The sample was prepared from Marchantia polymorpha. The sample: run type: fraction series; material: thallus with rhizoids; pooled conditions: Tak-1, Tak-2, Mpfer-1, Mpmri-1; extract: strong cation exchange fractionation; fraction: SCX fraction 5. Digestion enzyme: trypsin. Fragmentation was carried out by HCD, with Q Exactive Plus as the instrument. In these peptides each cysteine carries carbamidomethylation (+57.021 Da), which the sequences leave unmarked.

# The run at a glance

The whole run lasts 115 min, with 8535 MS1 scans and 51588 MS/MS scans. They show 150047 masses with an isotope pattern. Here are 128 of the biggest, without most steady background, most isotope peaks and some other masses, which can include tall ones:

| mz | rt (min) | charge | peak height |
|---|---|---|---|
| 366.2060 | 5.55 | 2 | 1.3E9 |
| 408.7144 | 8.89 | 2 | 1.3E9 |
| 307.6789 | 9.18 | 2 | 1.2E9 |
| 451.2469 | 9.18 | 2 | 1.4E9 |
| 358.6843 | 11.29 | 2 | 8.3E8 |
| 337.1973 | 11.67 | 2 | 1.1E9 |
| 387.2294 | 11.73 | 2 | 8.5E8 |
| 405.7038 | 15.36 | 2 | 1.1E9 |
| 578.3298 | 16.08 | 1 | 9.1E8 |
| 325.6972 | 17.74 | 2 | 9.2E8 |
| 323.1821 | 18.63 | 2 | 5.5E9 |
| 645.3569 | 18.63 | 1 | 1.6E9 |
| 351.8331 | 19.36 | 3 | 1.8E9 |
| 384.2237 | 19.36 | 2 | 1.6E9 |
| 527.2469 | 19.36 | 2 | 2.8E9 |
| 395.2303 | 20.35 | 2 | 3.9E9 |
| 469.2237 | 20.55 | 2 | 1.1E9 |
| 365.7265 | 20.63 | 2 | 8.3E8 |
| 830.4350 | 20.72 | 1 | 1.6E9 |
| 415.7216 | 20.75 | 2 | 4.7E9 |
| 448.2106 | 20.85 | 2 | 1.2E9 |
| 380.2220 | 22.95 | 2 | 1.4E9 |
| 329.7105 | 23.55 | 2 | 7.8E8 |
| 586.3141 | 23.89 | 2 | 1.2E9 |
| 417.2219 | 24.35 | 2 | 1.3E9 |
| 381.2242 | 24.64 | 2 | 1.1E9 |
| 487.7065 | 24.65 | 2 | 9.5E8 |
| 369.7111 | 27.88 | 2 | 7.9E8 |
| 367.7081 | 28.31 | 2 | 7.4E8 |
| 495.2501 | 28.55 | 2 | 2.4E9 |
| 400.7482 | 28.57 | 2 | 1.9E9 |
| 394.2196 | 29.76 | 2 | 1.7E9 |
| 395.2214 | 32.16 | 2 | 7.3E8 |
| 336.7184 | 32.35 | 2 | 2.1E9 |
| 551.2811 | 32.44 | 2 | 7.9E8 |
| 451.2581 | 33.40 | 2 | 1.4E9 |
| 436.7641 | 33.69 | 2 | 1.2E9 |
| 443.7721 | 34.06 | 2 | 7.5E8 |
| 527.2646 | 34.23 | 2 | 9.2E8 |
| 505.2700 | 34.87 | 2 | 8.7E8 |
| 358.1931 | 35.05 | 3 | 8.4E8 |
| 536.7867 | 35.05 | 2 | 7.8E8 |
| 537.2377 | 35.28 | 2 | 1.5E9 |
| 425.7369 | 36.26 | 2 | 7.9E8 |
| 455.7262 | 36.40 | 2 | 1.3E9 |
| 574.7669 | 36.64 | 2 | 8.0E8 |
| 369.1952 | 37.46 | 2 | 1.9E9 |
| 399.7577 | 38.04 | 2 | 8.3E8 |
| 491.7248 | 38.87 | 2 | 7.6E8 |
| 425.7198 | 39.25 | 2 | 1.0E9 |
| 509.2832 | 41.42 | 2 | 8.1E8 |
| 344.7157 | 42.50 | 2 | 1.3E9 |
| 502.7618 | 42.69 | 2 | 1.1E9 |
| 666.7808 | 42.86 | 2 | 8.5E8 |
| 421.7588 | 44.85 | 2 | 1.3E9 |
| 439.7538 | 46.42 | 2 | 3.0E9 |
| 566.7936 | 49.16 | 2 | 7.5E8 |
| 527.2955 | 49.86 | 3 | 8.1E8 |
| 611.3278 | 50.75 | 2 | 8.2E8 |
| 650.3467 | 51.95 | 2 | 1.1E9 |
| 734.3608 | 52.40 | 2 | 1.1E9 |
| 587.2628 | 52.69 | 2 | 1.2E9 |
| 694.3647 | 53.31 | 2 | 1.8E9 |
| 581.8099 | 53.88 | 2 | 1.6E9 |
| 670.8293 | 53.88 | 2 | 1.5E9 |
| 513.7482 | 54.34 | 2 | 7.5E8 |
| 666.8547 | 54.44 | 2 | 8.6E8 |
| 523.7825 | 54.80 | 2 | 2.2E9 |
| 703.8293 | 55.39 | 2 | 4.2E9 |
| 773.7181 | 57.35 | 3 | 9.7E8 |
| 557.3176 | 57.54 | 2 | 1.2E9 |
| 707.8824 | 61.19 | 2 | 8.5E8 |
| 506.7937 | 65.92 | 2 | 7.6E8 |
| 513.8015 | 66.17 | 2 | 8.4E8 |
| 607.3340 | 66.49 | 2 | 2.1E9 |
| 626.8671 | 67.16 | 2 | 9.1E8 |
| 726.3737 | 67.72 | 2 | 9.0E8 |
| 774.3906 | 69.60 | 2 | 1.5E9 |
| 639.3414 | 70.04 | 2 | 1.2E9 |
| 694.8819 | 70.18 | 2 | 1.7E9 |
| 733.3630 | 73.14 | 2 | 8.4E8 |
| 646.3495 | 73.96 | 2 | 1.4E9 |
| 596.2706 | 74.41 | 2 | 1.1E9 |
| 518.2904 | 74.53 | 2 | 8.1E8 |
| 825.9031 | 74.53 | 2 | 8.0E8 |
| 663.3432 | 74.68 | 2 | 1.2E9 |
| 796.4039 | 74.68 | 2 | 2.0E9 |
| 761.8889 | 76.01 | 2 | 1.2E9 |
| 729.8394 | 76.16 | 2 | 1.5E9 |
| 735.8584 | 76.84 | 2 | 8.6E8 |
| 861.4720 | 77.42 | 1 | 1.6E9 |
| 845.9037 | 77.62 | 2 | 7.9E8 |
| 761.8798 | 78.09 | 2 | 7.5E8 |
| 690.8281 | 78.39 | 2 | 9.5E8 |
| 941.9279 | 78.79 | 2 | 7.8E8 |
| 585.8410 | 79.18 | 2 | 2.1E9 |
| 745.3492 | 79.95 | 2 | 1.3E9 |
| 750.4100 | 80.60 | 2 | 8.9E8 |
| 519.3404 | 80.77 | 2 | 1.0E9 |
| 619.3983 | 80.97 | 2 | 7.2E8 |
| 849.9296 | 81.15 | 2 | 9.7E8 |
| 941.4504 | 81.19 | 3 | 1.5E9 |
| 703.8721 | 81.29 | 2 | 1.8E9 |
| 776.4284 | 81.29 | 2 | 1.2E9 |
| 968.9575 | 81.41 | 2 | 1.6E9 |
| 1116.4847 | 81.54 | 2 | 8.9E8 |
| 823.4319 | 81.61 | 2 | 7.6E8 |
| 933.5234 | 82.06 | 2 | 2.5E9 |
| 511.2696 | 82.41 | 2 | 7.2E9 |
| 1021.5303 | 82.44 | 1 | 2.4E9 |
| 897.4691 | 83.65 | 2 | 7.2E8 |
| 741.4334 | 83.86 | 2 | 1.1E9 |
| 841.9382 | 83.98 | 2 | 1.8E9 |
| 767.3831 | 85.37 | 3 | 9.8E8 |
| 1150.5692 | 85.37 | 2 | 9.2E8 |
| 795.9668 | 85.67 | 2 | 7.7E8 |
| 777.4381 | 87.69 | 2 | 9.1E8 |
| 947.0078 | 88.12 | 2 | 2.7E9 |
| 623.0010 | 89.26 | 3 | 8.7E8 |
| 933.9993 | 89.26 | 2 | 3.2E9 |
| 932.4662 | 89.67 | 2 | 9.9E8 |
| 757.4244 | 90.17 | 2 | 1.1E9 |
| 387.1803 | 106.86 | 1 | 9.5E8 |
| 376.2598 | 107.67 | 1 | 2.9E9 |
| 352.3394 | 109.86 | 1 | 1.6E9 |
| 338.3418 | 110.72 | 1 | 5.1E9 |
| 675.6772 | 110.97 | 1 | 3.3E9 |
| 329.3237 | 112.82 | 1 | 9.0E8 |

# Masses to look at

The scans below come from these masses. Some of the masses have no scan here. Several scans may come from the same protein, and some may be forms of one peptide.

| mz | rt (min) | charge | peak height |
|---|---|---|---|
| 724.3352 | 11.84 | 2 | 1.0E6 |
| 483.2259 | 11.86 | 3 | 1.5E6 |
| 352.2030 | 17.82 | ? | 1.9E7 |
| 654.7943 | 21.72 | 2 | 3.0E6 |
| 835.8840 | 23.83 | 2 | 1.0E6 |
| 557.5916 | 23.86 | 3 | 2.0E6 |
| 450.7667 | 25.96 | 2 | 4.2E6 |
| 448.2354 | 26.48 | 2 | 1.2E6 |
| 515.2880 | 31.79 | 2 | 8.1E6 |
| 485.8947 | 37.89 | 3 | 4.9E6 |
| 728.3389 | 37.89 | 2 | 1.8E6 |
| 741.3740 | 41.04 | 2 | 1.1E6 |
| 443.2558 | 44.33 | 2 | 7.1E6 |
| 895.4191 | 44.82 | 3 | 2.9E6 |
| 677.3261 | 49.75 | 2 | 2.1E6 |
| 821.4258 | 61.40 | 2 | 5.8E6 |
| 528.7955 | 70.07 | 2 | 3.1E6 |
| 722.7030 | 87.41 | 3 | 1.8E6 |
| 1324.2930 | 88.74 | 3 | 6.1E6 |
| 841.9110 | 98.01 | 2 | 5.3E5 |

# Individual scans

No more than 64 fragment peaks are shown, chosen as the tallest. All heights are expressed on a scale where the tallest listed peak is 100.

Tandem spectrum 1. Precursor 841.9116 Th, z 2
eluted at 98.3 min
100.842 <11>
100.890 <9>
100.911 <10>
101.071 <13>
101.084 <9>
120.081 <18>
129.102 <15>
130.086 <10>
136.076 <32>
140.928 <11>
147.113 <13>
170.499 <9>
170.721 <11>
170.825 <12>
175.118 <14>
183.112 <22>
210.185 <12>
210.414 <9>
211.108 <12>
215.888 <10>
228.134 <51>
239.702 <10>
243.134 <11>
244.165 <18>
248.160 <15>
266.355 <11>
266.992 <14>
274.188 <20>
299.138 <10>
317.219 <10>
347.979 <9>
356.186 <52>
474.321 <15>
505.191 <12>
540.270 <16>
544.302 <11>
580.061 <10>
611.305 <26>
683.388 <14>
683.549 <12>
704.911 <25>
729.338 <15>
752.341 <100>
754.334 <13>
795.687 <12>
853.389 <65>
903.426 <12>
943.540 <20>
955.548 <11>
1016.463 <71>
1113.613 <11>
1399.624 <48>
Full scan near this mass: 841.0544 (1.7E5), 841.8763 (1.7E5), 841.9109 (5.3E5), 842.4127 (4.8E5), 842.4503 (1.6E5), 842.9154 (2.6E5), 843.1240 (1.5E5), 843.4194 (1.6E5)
Assigned peaks: none
Candidate sequences: no reliable match

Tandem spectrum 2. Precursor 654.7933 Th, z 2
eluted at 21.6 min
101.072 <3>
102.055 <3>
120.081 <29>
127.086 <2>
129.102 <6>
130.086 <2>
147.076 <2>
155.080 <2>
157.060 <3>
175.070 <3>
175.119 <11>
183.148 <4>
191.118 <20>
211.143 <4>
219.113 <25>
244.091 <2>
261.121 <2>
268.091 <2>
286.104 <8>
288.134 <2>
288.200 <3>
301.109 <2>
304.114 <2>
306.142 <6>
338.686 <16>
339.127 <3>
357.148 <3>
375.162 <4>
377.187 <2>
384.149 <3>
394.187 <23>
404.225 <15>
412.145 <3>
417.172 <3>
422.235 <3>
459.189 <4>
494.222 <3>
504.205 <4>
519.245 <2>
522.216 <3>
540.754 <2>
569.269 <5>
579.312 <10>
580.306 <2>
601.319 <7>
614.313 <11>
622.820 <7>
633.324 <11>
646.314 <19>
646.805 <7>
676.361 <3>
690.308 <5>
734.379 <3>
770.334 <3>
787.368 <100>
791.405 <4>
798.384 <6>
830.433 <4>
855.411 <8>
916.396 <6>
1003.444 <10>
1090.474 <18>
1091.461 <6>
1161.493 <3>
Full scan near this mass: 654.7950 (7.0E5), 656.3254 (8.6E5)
Assigned peaks:
y1	175.119
y4	404.225
y5	519.245
y7	690.308
y8	787.368
y8++	394.187
y9	916.396
y10	1003.444
y11	1090.474
y12	1161.493
b2	219.113
b3	306.142
b5	522.216
y8-NH3	770.334
b3-H2O	288.134
b4-H2O	375.162
b5-H2O	504.205
a2	191.118
a5	494.222
PG-CO internal	127.086
SS-CO internal	147.076
PG internal	155.080
SS-H2O internal	157.060
SS internal	175.070
SSE-H2O internal	286.104
SSE internal	304.114
PGND internal	384.149
E immonium	102.055
F immonium	120.081
Candidate sequences:
1. FASSEPGNDGTAR: 0.99

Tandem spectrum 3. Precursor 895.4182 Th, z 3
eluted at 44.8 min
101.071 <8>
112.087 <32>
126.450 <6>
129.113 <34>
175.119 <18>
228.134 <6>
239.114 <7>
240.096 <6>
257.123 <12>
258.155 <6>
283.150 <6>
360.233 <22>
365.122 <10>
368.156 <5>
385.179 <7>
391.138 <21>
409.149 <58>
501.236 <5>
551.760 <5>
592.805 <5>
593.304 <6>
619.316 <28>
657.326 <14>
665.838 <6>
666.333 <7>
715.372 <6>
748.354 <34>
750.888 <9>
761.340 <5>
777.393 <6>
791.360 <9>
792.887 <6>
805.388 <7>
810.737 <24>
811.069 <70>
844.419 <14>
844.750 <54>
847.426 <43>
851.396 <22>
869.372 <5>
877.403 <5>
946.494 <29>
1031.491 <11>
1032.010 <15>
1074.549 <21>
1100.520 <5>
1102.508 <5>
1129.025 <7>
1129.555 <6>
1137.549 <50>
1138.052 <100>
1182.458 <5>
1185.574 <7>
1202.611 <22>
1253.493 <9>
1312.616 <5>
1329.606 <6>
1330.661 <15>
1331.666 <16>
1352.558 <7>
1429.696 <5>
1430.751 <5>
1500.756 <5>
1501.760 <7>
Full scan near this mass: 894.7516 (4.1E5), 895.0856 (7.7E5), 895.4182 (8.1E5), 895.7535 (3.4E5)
Assigned peaks: none
Candidate sequences: no peptide assigned

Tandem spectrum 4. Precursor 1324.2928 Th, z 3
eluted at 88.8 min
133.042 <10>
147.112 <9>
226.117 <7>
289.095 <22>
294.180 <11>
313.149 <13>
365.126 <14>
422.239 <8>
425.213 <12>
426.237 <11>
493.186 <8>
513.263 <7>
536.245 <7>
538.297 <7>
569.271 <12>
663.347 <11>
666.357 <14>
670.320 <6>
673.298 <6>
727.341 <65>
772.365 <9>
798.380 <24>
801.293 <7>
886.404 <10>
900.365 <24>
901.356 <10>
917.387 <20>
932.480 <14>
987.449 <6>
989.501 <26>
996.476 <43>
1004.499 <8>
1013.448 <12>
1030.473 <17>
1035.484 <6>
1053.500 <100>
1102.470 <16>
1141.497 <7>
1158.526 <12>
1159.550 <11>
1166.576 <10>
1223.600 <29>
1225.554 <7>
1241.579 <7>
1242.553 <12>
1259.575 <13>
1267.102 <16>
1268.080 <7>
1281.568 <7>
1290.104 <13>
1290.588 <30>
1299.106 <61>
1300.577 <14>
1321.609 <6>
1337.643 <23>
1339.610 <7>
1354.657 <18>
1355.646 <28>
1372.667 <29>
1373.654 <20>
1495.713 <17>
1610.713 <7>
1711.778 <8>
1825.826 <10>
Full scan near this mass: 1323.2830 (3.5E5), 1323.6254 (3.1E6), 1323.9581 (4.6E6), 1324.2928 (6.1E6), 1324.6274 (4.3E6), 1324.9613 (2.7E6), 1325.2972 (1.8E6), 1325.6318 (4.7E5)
Assigned peaks: none
Candidate sequences: not identified

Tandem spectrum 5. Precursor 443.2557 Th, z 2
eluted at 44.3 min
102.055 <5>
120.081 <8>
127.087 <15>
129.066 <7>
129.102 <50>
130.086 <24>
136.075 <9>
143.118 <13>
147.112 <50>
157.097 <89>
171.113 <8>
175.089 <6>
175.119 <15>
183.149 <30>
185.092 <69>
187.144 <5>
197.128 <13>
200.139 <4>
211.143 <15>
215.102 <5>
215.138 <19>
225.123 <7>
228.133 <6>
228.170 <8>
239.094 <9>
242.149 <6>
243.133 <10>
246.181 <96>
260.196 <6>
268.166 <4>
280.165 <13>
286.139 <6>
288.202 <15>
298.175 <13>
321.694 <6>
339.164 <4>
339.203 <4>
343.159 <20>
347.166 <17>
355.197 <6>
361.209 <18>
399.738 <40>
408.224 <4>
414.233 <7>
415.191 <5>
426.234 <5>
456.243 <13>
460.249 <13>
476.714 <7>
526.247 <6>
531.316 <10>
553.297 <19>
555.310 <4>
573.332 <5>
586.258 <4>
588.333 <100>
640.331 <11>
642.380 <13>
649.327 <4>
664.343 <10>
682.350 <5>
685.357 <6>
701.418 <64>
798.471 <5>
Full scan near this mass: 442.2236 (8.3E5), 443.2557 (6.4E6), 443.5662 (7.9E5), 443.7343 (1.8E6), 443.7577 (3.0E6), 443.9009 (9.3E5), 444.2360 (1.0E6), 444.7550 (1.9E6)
Assigned peaks:
y1	147.112
y2	246.181
y3	361.209
y5	531.316
y6	588.333
y7	701.418
y8	798.471
y8++	399.738
b2	185.092
b3	298.175
b4	355.197
b5	426.234
b7	640.331
y1-H2O	129.102
y1-NH3	130.086
y2-H2O	228.170
b3-H2O	280.165
b5-H2O	408.224
a2	157.097
GA internal	129.066
LG-CO internal	143.118
LG internal	171.113
PL-CO internal	183.149
PL internal	211.143
VD internal	215.102
GAV internal	228.133
LGA internal	242.149
PLG internal	268.166
AVD internal	286.139
PLGA internal	339.203
GAVD internal	343.159
PLGAVD internal	553.297
Candidate sequences:
1. SPLGAVDVK: 0.99

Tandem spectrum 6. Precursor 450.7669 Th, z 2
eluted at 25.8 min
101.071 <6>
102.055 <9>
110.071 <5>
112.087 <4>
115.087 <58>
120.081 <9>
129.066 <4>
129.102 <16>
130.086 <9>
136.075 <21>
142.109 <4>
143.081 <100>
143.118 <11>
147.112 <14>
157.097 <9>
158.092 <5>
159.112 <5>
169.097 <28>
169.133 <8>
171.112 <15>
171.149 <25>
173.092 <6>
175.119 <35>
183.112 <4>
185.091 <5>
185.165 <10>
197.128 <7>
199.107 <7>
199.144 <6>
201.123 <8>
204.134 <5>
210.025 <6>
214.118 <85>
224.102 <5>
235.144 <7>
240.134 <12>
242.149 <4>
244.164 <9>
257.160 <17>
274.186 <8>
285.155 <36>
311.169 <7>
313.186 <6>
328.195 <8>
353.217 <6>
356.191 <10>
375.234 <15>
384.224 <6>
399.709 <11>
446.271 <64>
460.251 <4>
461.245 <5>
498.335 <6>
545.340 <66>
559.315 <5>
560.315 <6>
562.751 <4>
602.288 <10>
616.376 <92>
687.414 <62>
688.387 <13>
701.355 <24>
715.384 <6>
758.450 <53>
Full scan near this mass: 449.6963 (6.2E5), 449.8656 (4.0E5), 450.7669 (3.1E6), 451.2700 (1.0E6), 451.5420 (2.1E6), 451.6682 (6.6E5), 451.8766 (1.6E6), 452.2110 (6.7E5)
Assigned peaks:
y1	175.119
y2	274.186
y3	375.234
y4	446.271
y5	545.340
y6	616.376
y7	687.414
y8	758.450
b2	143.081
b3	214.118
b4	285.155
b5	356.191
y1-NH3	158.092
y2-NH3	257.160
a2	115.087
a5	328.195
AV-CO internal	143.118
AV internal	171.112
AT internal	173.092
TV-H2O internal	183.112
TV internal	201.123
AAV internal	242.149
AAAV internal	313.186
R-NH3 immonium	112.087
Candidate sequences:
1. AAAAAVATVR: 0.99

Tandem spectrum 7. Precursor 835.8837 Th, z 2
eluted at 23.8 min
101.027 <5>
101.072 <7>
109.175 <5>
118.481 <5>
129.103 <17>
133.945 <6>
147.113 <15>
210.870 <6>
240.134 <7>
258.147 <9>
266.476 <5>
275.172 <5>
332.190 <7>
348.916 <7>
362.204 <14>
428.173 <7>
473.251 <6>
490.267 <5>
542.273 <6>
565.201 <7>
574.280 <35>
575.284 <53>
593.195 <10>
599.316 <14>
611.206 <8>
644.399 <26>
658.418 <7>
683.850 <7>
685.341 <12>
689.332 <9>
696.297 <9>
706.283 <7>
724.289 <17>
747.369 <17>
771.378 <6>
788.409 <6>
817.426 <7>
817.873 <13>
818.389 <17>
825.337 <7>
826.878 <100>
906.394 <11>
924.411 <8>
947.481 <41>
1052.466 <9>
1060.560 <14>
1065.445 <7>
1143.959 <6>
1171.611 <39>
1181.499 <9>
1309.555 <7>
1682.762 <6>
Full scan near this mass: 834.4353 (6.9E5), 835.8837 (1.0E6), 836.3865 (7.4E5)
Assigned peaks:
y1	147.113
y2	275.172
y3	362.204
y4	490.267
y6	747.369
y8	947.481
y9	1060.560
y10++	599.316
y12++	685.341
b6	611.206
b7	724.289
b8	825.337
b9	924.411
b10	1052.466
b11	1181.499
b12	1309.555
y1-H2O	129.103
y2-NH3	258.147
b6-H2O	593.195
b7-H2O	706.283
b9-H2O	906.394
a7	696.297
precursor-H2O++	826.878
Q immonium	101.072
Candidate sequences:
1. EGDGDHLTVQEQSQK: 0.99

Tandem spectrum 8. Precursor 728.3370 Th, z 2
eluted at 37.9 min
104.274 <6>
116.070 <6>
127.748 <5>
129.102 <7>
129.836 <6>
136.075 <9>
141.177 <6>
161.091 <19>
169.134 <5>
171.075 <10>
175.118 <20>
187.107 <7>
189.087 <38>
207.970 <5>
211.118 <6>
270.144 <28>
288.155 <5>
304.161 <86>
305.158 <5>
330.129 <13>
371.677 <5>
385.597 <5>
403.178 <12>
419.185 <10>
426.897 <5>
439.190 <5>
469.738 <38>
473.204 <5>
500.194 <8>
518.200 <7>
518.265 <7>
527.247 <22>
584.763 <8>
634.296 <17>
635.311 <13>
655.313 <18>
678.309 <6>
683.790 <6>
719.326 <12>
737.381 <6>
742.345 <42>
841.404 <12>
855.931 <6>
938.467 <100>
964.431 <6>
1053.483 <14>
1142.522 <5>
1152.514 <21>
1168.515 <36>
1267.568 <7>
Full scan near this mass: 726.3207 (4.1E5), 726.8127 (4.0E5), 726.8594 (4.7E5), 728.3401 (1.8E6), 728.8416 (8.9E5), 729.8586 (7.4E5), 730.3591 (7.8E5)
Assigned peaks:
y1	175.118
y2	304.161
y3	419.185
y4	518.265
y5	655.313
y6	742.345
y6++	371.677
y7	841.404
y8	938.467
y8++	469.738
y9	1053.483
y9++	527.247
y10	1168.515
y10++	584.763
y11	1267.568
y11++	634.296
b2	189.087
b3	288.155
b4	403.178
b5	518.200
b11	1152.514
b2-H2O	171.075
b3-H2O	270.144
b5-H2O	500.194
a2	161.091
precursor-H2O++	719.326
SV internal	187.107
VDD internal	330.129
SHVD internal	439.190
PVSHVD internal	635.311
Candidate sequences:
1. TSVDDPVSHVDER: 0.99

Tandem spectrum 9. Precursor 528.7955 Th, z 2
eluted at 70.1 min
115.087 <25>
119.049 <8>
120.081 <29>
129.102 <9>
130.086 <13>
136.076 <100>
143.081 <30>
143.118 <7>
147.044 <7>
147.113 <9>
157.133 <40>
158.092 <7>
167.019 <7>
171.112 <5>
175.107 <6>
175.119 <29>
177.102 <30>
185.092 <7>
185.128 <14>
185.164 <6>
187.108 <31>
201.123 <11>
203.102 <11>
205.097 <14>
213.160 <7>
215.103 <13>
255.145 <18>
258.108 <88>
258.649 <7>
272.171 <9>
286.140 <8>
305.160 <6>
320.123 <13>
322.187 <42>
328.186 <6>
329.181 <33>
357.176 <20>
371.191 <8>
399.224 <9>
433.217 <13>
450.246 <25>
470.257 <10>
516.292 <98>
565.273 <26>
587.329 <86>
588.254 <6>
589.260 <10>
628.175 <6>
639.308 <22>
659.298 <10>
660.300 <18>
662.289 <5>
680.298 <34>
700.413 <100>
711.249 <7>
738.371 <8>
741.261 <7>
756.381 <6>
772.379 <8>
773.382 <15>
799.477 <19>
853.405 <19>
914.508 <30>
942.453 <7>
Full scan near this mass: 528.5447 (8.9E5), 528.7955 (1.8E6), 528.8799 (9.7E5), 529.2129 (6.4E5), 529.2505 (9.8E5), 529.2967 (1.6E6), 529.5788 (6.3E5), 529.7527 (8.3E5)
Assigned peaks:
y1	175.119
y2	272.171
y4	516.292
y5	587.329
y6	700.413
y7	799.477
y8	914.508
b2	143.081
b3	258.108
b4	357.176
b5	470.257
y1-NH3	158.092
y2-NH3	255.145
a2	115.087
a4	329.181
LA-CO internal	157.133
LA internal	185.128
VL-CO internal	185.164
DV-CO internal	187.108
VL internal	213.160
DV internal	215.103
ADV internal	286.140
DVL internal	328.186
ADVL internal	399.224
F immonium	120.081
Candidate sequences:
1. AADVLAPFPR: 0.99

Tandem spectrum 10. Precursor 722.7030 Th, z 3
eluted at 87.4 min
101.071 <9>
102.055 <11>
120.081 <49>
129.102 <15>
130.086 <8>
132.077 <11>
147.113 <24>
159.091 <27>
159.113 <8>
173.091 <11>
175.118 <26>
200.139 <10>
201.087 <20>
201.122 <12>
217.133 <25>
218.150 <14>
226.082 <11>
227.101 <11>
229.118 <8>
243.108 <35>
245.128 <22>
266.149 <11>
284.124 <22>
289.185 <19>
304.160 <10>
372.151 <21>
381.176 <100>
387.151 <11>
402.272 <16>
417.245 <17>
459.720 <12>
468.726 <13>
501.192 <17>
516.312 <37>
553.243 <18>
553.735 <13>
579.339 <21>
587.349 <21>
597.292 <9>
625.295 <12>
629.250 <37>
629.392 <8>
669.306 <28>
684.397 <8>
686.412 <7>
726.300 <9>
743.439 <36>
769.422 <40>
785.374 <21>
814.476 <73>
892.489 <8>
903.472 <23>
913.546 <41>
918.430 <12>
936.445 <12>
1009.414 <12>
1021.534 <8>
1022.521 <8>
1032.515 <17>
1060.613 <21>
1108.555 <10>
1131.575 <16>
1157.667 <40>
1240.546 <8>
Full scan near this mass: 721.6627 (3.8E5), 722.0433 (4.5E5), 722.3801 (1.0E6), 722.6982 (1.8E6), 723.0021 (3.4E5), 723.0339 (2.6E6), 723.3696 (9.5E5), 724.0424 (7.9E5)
Assigned peaks:
y1	175.118
y2	304.160
y3	417.245
y4	516.312
y5	629.392
y6	743.439
y7	814.476
y8	913.546
y9	1060.613
y10	1157.667
y10++	579.339
y14++	769.422
b2	243.108
b3	372.151
b4	501.192
b5	629.250
b6	726.300
b9	1009.414
b2-NH3	226.082
PF-CO internal	217.133
PF internal	245.128
PPA internal	266.149
PAD internal	284.124
PPAD internal	381.176
QEE internal	387.151
PPADPF internal	625.295
Q immonium	101.071
E immonium	102.055
F immonium	120.081
Candidate sequences:
1. NQEEQPPADPFVANLVLER: 0.90

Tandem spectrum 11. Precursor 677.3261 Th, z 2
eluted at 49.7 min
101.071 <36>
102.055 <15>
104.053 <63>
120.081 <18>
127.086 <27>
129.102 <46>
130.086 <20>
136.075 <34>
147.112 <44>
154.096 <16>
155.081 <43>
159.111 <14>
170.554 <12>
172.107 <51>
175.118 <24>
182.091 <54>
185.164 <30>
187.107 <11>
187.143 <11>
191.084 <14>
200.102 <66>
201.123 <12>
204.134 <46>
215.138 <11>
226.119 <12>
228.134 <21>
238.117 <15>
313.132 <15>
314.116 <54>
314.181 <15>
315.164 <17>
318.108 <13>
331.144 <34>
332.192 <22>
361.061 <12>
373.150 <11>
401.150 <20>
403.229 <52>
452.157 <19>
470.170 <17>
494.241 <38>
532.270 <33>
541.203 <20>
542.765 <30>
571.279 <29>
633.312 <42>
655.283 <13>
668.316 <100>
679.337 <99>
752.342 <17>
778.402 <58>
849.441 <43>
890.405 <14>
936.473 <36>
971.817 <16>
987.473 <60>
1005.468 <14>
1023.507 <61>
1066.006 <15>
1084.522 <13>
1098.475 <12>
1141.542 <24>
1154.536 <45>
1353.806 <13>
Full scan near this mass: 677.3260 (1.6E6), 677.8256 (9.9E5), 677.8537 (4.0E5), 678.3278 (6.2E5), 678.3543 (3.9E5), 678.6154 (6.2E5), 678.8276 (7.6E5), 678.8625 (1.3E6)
Assigned peaks:
y1	147.112
y2	204.134
y3	332.192
y4	403.229
y5	532.270
y6	679.337
y7	778.402
y8	849.441
y9	936.473
y10	1023.507
y11	1154.536
b2	200.102
b3	331.144
y1-H2O	129.102
y1-NH3	130.086
y2-NH3	187.107
y3-H2O	314.181
y3-NH3	315.164
b2-H2O	182.091
b3-H2O	313.132
b3-NH3	314.116
b4-NH3	401.150
a1	101.071
a2	172.107
precursor-H2O++	668.316
E immonium	102.055
M immonium	104.053
F immonium	120.081
Candidate sequences:
1. QAMSSAVFEAQGK: 0.99

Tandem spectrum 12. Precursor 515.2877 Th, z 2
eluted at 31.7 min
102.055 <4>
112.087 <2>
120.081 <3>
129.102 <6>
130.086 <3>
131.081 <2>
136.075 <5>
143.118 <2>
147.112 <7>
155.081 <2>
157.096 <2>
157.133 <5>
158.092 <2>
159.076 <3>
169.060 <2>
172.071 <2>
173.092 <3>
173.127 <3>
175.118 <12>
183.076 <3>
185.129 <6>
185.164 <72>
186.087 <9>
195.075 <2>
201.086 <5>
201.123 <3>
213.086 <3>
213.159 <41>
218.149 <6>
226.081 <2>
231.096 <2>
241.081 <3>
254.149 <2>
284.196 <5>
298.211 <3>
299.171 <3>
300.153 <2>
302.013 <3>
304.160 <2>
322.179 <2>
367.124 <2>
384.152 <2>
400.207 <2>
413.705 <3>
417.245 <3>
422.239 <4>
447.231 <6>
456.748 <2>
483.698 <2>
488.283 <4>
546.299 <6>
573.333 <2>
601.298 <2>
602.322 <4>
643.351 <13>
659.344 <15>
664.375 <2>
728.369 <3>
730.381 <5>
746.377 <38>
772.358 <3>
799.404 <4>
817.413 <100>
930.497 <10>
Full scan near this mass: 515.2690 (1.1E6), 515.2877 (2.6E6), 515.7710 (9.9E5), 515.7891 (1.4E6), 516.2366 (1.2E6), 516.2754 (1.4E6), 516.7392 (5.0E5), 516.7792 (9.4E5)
Assigned peaks:
y1	175.118
y2	304.160
y3	417.245
y4	488.283
y5	602.322
y6	659.344
y7	746.377
y8	817.413
y9	930.497
b2	213.159
b3	284.196
y1-NH3	158.092
y7-H2O	728.369
y8-H2O	799.404
y8-H2O++	400.207
y9-H2O++	456.748
a2	185.164
AS-CO internal	131.081
LA-CO internal	157.133
AS internal	159.076
GN internal	172.071
LA internal	185.129
NA internal	186.087
NAI internal	299.171
E immonium	102.055
R-NH3 immonium	112.087
Candidate sequences:
1. VLASGNAIER: 0.99

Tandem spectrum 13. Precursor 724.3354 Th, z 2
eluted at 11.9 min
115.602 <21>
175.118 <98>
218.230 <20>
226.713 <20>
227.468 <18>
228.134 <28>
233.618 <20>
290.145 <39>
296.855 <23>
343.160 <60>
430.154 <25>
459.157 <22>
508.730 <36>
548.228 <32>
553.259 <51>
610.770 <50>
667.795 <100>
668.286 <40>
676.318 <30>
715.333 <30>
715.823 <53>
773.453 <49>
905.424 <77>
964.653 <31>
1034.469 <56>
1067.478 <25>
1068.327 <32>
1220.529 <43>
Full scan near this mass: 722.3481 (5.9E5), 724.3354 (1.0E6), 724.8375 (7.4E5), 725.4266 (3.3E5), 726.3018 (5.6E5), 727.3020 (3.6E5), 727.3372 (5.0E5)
Assigned peaks:
y1	175.118
y2	290.145
y4	548.228
y5	676.318
y7	905.424
y8	1034.469
y9++	553.259
y10	1220.529
y10++	610.770
y11++	667.795
b2	228.134
b3	343.160
y8-H2O++	508.730
precursor-H2O++	715.333
precursor-NH3++	715.823
NDAE internal	430.154
Candidate sequences:
1. LNDAETQKEEDR: 0.99

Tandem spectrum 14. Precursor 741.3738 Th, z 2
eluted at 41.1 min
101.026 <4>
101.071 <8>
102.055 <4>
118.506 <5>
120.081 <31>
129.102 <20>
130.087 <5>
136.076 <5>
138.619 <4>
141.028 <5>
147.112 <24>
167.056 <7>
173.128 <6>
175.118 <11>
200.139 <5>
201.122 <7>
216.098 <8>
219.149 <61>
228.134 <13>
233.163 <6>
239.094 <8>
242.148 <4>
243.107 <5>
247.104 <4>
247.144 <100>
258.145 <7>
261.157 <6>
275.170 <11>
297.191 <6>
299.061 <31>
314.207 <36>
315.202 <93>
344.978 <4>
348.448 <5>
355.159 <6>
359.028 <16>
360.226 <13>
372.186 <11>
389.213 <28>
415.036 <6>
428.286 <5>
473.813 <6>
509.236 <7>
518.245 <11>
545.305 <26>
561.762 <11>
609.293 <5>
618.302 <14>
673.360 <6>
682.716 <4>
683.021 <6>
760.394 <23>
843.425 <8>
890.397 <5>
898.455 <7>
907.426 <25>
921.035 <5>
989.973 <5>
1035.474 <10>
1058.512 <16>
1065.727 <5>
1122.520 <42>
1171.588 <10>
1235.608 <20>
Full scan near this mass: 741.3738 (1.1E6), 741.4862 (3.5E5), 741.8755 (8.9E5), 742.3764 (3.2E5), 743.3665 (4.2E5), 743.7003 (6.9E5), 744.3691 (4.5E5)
Assigned peaks:
y1	147.112
y2	275.170
y3	389.213
y5	545.305
y6	673.360
y7	760.394
y8	907.426
y9++	518.245
y10	1122.520
y10++	561.762
y11	1235.608
y11++	618.302
b2	247.144
b3	360.226
y1-H2O	129.102
y1-NH3	130.087
y2-NH3	258.145
y3-NH3	372.186
y8-CH4SO	843.425
y8-NH3	890.397
y9-H2O++	509.236
y10-CH4SO	1058.512
y11-H2O++	609.293
a2	219.149
LS-CO internal	173.128
LS internal	201.122
SQ internal	216.098
FL-CO internal	233.163
NQ internal	243.107
FL internal	261.157
Q immonium	101.071
F immonium	120.081
Candidate sequences:
1. VFLSQM(+15.99)SQGVNQK: 0.99

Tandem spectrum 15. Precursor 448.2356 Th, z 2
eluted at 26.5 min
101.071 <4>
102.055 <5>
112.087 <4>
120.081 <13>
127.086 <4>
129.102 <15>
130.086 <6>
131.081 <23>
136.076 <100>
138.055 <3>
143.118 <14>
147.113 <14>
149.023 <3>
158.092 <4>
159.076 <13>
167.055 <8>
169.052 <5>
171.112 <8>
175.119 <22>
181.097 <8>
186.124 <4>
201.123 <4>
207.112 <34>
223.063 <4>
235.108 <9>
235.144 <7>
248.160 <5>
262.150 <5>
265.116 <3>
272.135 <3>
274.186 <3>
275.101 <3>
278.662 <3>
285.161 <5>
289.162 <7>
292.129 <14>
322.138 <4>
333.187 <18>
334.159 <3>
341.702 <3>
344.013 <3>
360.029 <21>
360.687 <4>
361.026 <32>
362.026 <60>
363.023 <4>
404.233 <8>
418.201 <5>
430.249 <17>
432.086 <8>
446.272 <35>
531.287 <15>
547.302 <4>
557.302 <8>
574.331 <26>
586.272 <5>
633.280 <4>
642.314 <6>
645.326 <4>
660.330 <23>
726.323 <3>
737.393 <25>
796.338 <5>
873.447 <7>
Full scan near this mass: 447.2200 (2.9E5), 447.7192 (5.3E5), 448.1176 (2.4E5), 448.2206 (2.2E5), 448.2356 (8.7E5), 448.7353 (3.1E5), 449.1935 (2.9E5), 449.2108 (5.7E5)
Assigned peaks:
y1	175.119
y2	262.150
y3	333.187
y4	446.272
y5	574.331
y6	737.393
b2	159.076
b3	322.138
y1-NH3	158.092
y5-NH3	557.302
y5-H2O++	278.662
y6-NH3++	360.687
a2	131.081
Q immonium	101.071
R-NH3 immonium	112.087
Y immonium	136.076
Candidate sequences:
1. SAYQIASR: 0.99

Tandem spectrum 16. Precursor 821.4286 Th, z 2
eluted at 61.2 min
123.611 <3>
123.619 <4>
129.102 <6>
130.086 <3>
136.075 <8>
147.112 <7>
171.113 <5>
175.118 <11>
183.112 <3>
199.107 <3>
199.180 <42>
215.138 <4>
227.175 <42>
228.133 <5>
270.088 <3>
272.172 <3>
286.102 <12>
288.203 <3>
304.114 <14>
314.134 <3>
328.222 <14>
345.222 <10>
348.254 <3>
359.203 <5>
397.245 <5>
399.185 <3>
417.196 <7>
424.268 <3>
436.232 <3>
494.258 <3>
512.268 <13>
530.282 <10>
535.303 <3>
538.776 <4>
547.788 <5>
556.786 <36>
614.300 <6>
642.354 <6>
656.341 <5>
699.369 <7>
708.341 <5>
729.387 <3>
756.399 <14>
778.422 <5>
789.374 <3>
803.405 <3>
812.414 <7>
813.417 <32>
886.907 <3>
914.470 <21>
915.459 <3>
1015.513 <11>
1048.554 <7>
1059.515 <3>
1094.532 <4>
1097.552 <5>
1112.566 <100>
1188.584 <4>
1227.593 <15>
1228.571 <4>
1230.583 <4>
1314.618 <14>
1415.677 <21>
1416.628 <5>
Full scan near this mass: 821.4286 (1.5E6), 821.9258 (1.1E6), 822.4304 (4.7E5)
Assigned peaks:
y1	175.118
y2	288.203
y3	345.222
y6	642.354
y7	699.369
y8	756.399
y9	813.417
y10	914.470
y11	1015.513
y12	1112.566
y12++	556.786
y13	1227.593
y13++	614.300
y14	1314.618
y15	1415.677
y15++	708.341
b2	227.175
b3	328.222
b5	530.282
b12	1097.552
y12-H2O++	547.788
b4-H2O	397.245
b5-H2O	512.268
a2	199.180
precursor-H2O++	812.414
GL internal	171.113
PT internal	199.107
LT internal	215.138
TSD-H2O internal	286.102
TSD internal	304.114
DPT internal	314.134
LTSD internal	417.196
Candidate sequences:
1. LLTSDPTTGGGPAEGLR: 0.99

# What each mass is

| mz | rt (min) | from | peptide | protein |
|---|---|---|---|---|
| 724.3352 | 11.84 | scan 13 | LNDAETQKEEDR | ZFYVE26-like TPR repeats domain-containing protein (A0A176W3S7) |
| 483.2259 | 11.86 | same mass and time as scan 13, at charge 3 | LNDAETQKEEDR | ZFYVE26-like TPR repeats domain-containing protein (A0A176W3S7) |
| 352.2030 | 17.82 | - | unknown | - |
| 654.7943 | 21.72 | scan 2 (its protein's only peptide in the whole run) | FASSEPGNDGTAR | Uncharacterized protein (A0A176VYF8) (rests on one peptide) |
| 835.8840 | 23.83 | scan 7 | EGDGDHLTVQEQSQK | ZFYVE26-like TPR repeats domain-containing protein (A0A176W3S7) |
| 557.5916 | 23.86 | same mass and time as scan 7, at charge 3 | EGDGDHLTVQEQSQK | ZFYVE26-like TPR repeats domain-containing protein (A0A176W3S7) |
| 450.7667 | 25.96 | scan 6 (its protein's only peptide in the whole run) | AAAAAVATVR | Uncharacterized protein (A0A176VK20) (rests on one peptide) |
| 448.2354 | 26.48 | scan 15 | SAYQIASR | ZFYVE26-like TPR repeats domain-containing protein (A0A176W3S7) |
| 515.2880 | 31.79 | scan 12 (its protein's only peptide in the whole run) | VLASGNAIER | Actin-related protein 4 (A0A2R6WRM8) (rests on one peptide) |
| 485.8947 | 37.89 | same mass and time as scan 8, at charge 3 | TSVDDPVSHVDER | ZFYVE26-like TPR repeats domain-containing protein (A0A176W3S7) |
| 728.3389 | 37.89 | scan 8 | TSVDDPVSHVDER | ZFYVE26-like TPR repeats domain-containing protein (A0A176W3S7) |
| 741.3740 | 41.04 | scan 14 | VFLSQM(+15.99)SQGVNQK | ZFYVE26-like TPR repeats domain-containing protein (A0A176W3S7) |
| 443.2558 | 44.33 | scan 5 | SPLGAVDVK | ZFYVE26-like TPR repeats domain-containing protein (A0A176W3S7) |
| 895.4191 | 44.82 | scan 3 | unknown | - |
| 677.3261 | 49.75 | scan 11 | QAMSSAVFEAQGK | ZFYVE26-like TPR repeats domain-containing protein (A0A176W3S7) |
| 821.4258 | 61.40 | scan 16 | LLTSDPTTGGGPAEGLR | ZFYVE26-like TPR repeats domain-containing protein (A0A176W3S7) |
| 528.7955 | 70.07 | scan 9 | AADVLAPFPR | ZFYVE26-like TPR repeats domain-containing protein (A0A176W3S7) |
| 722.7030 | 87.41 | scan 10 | NQEEQPPADPFVANLVLER | ZFYVE26-like TPR repeats domain-containing protein (A0A176W3S7) |
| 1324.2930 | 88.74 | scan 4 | unknown | - |
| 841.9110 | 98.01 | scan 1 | unknown | - |

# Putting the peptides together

- Scans 5, 7, 8, 9, 10, 11, 13, 14, 15 and 16: 10 peptides of ZFYVE26-like TPR repeats domain-containing protein (AXG93_4193s1000, A0A176W3S7). These scans cover residues 762-771, 869-887, 1053-1065, 1185-1197, 1239-1251, 1564-1578, 1622-1633, 1679-1687, 1897-1913 and 2821-2828 of its 2862 residues.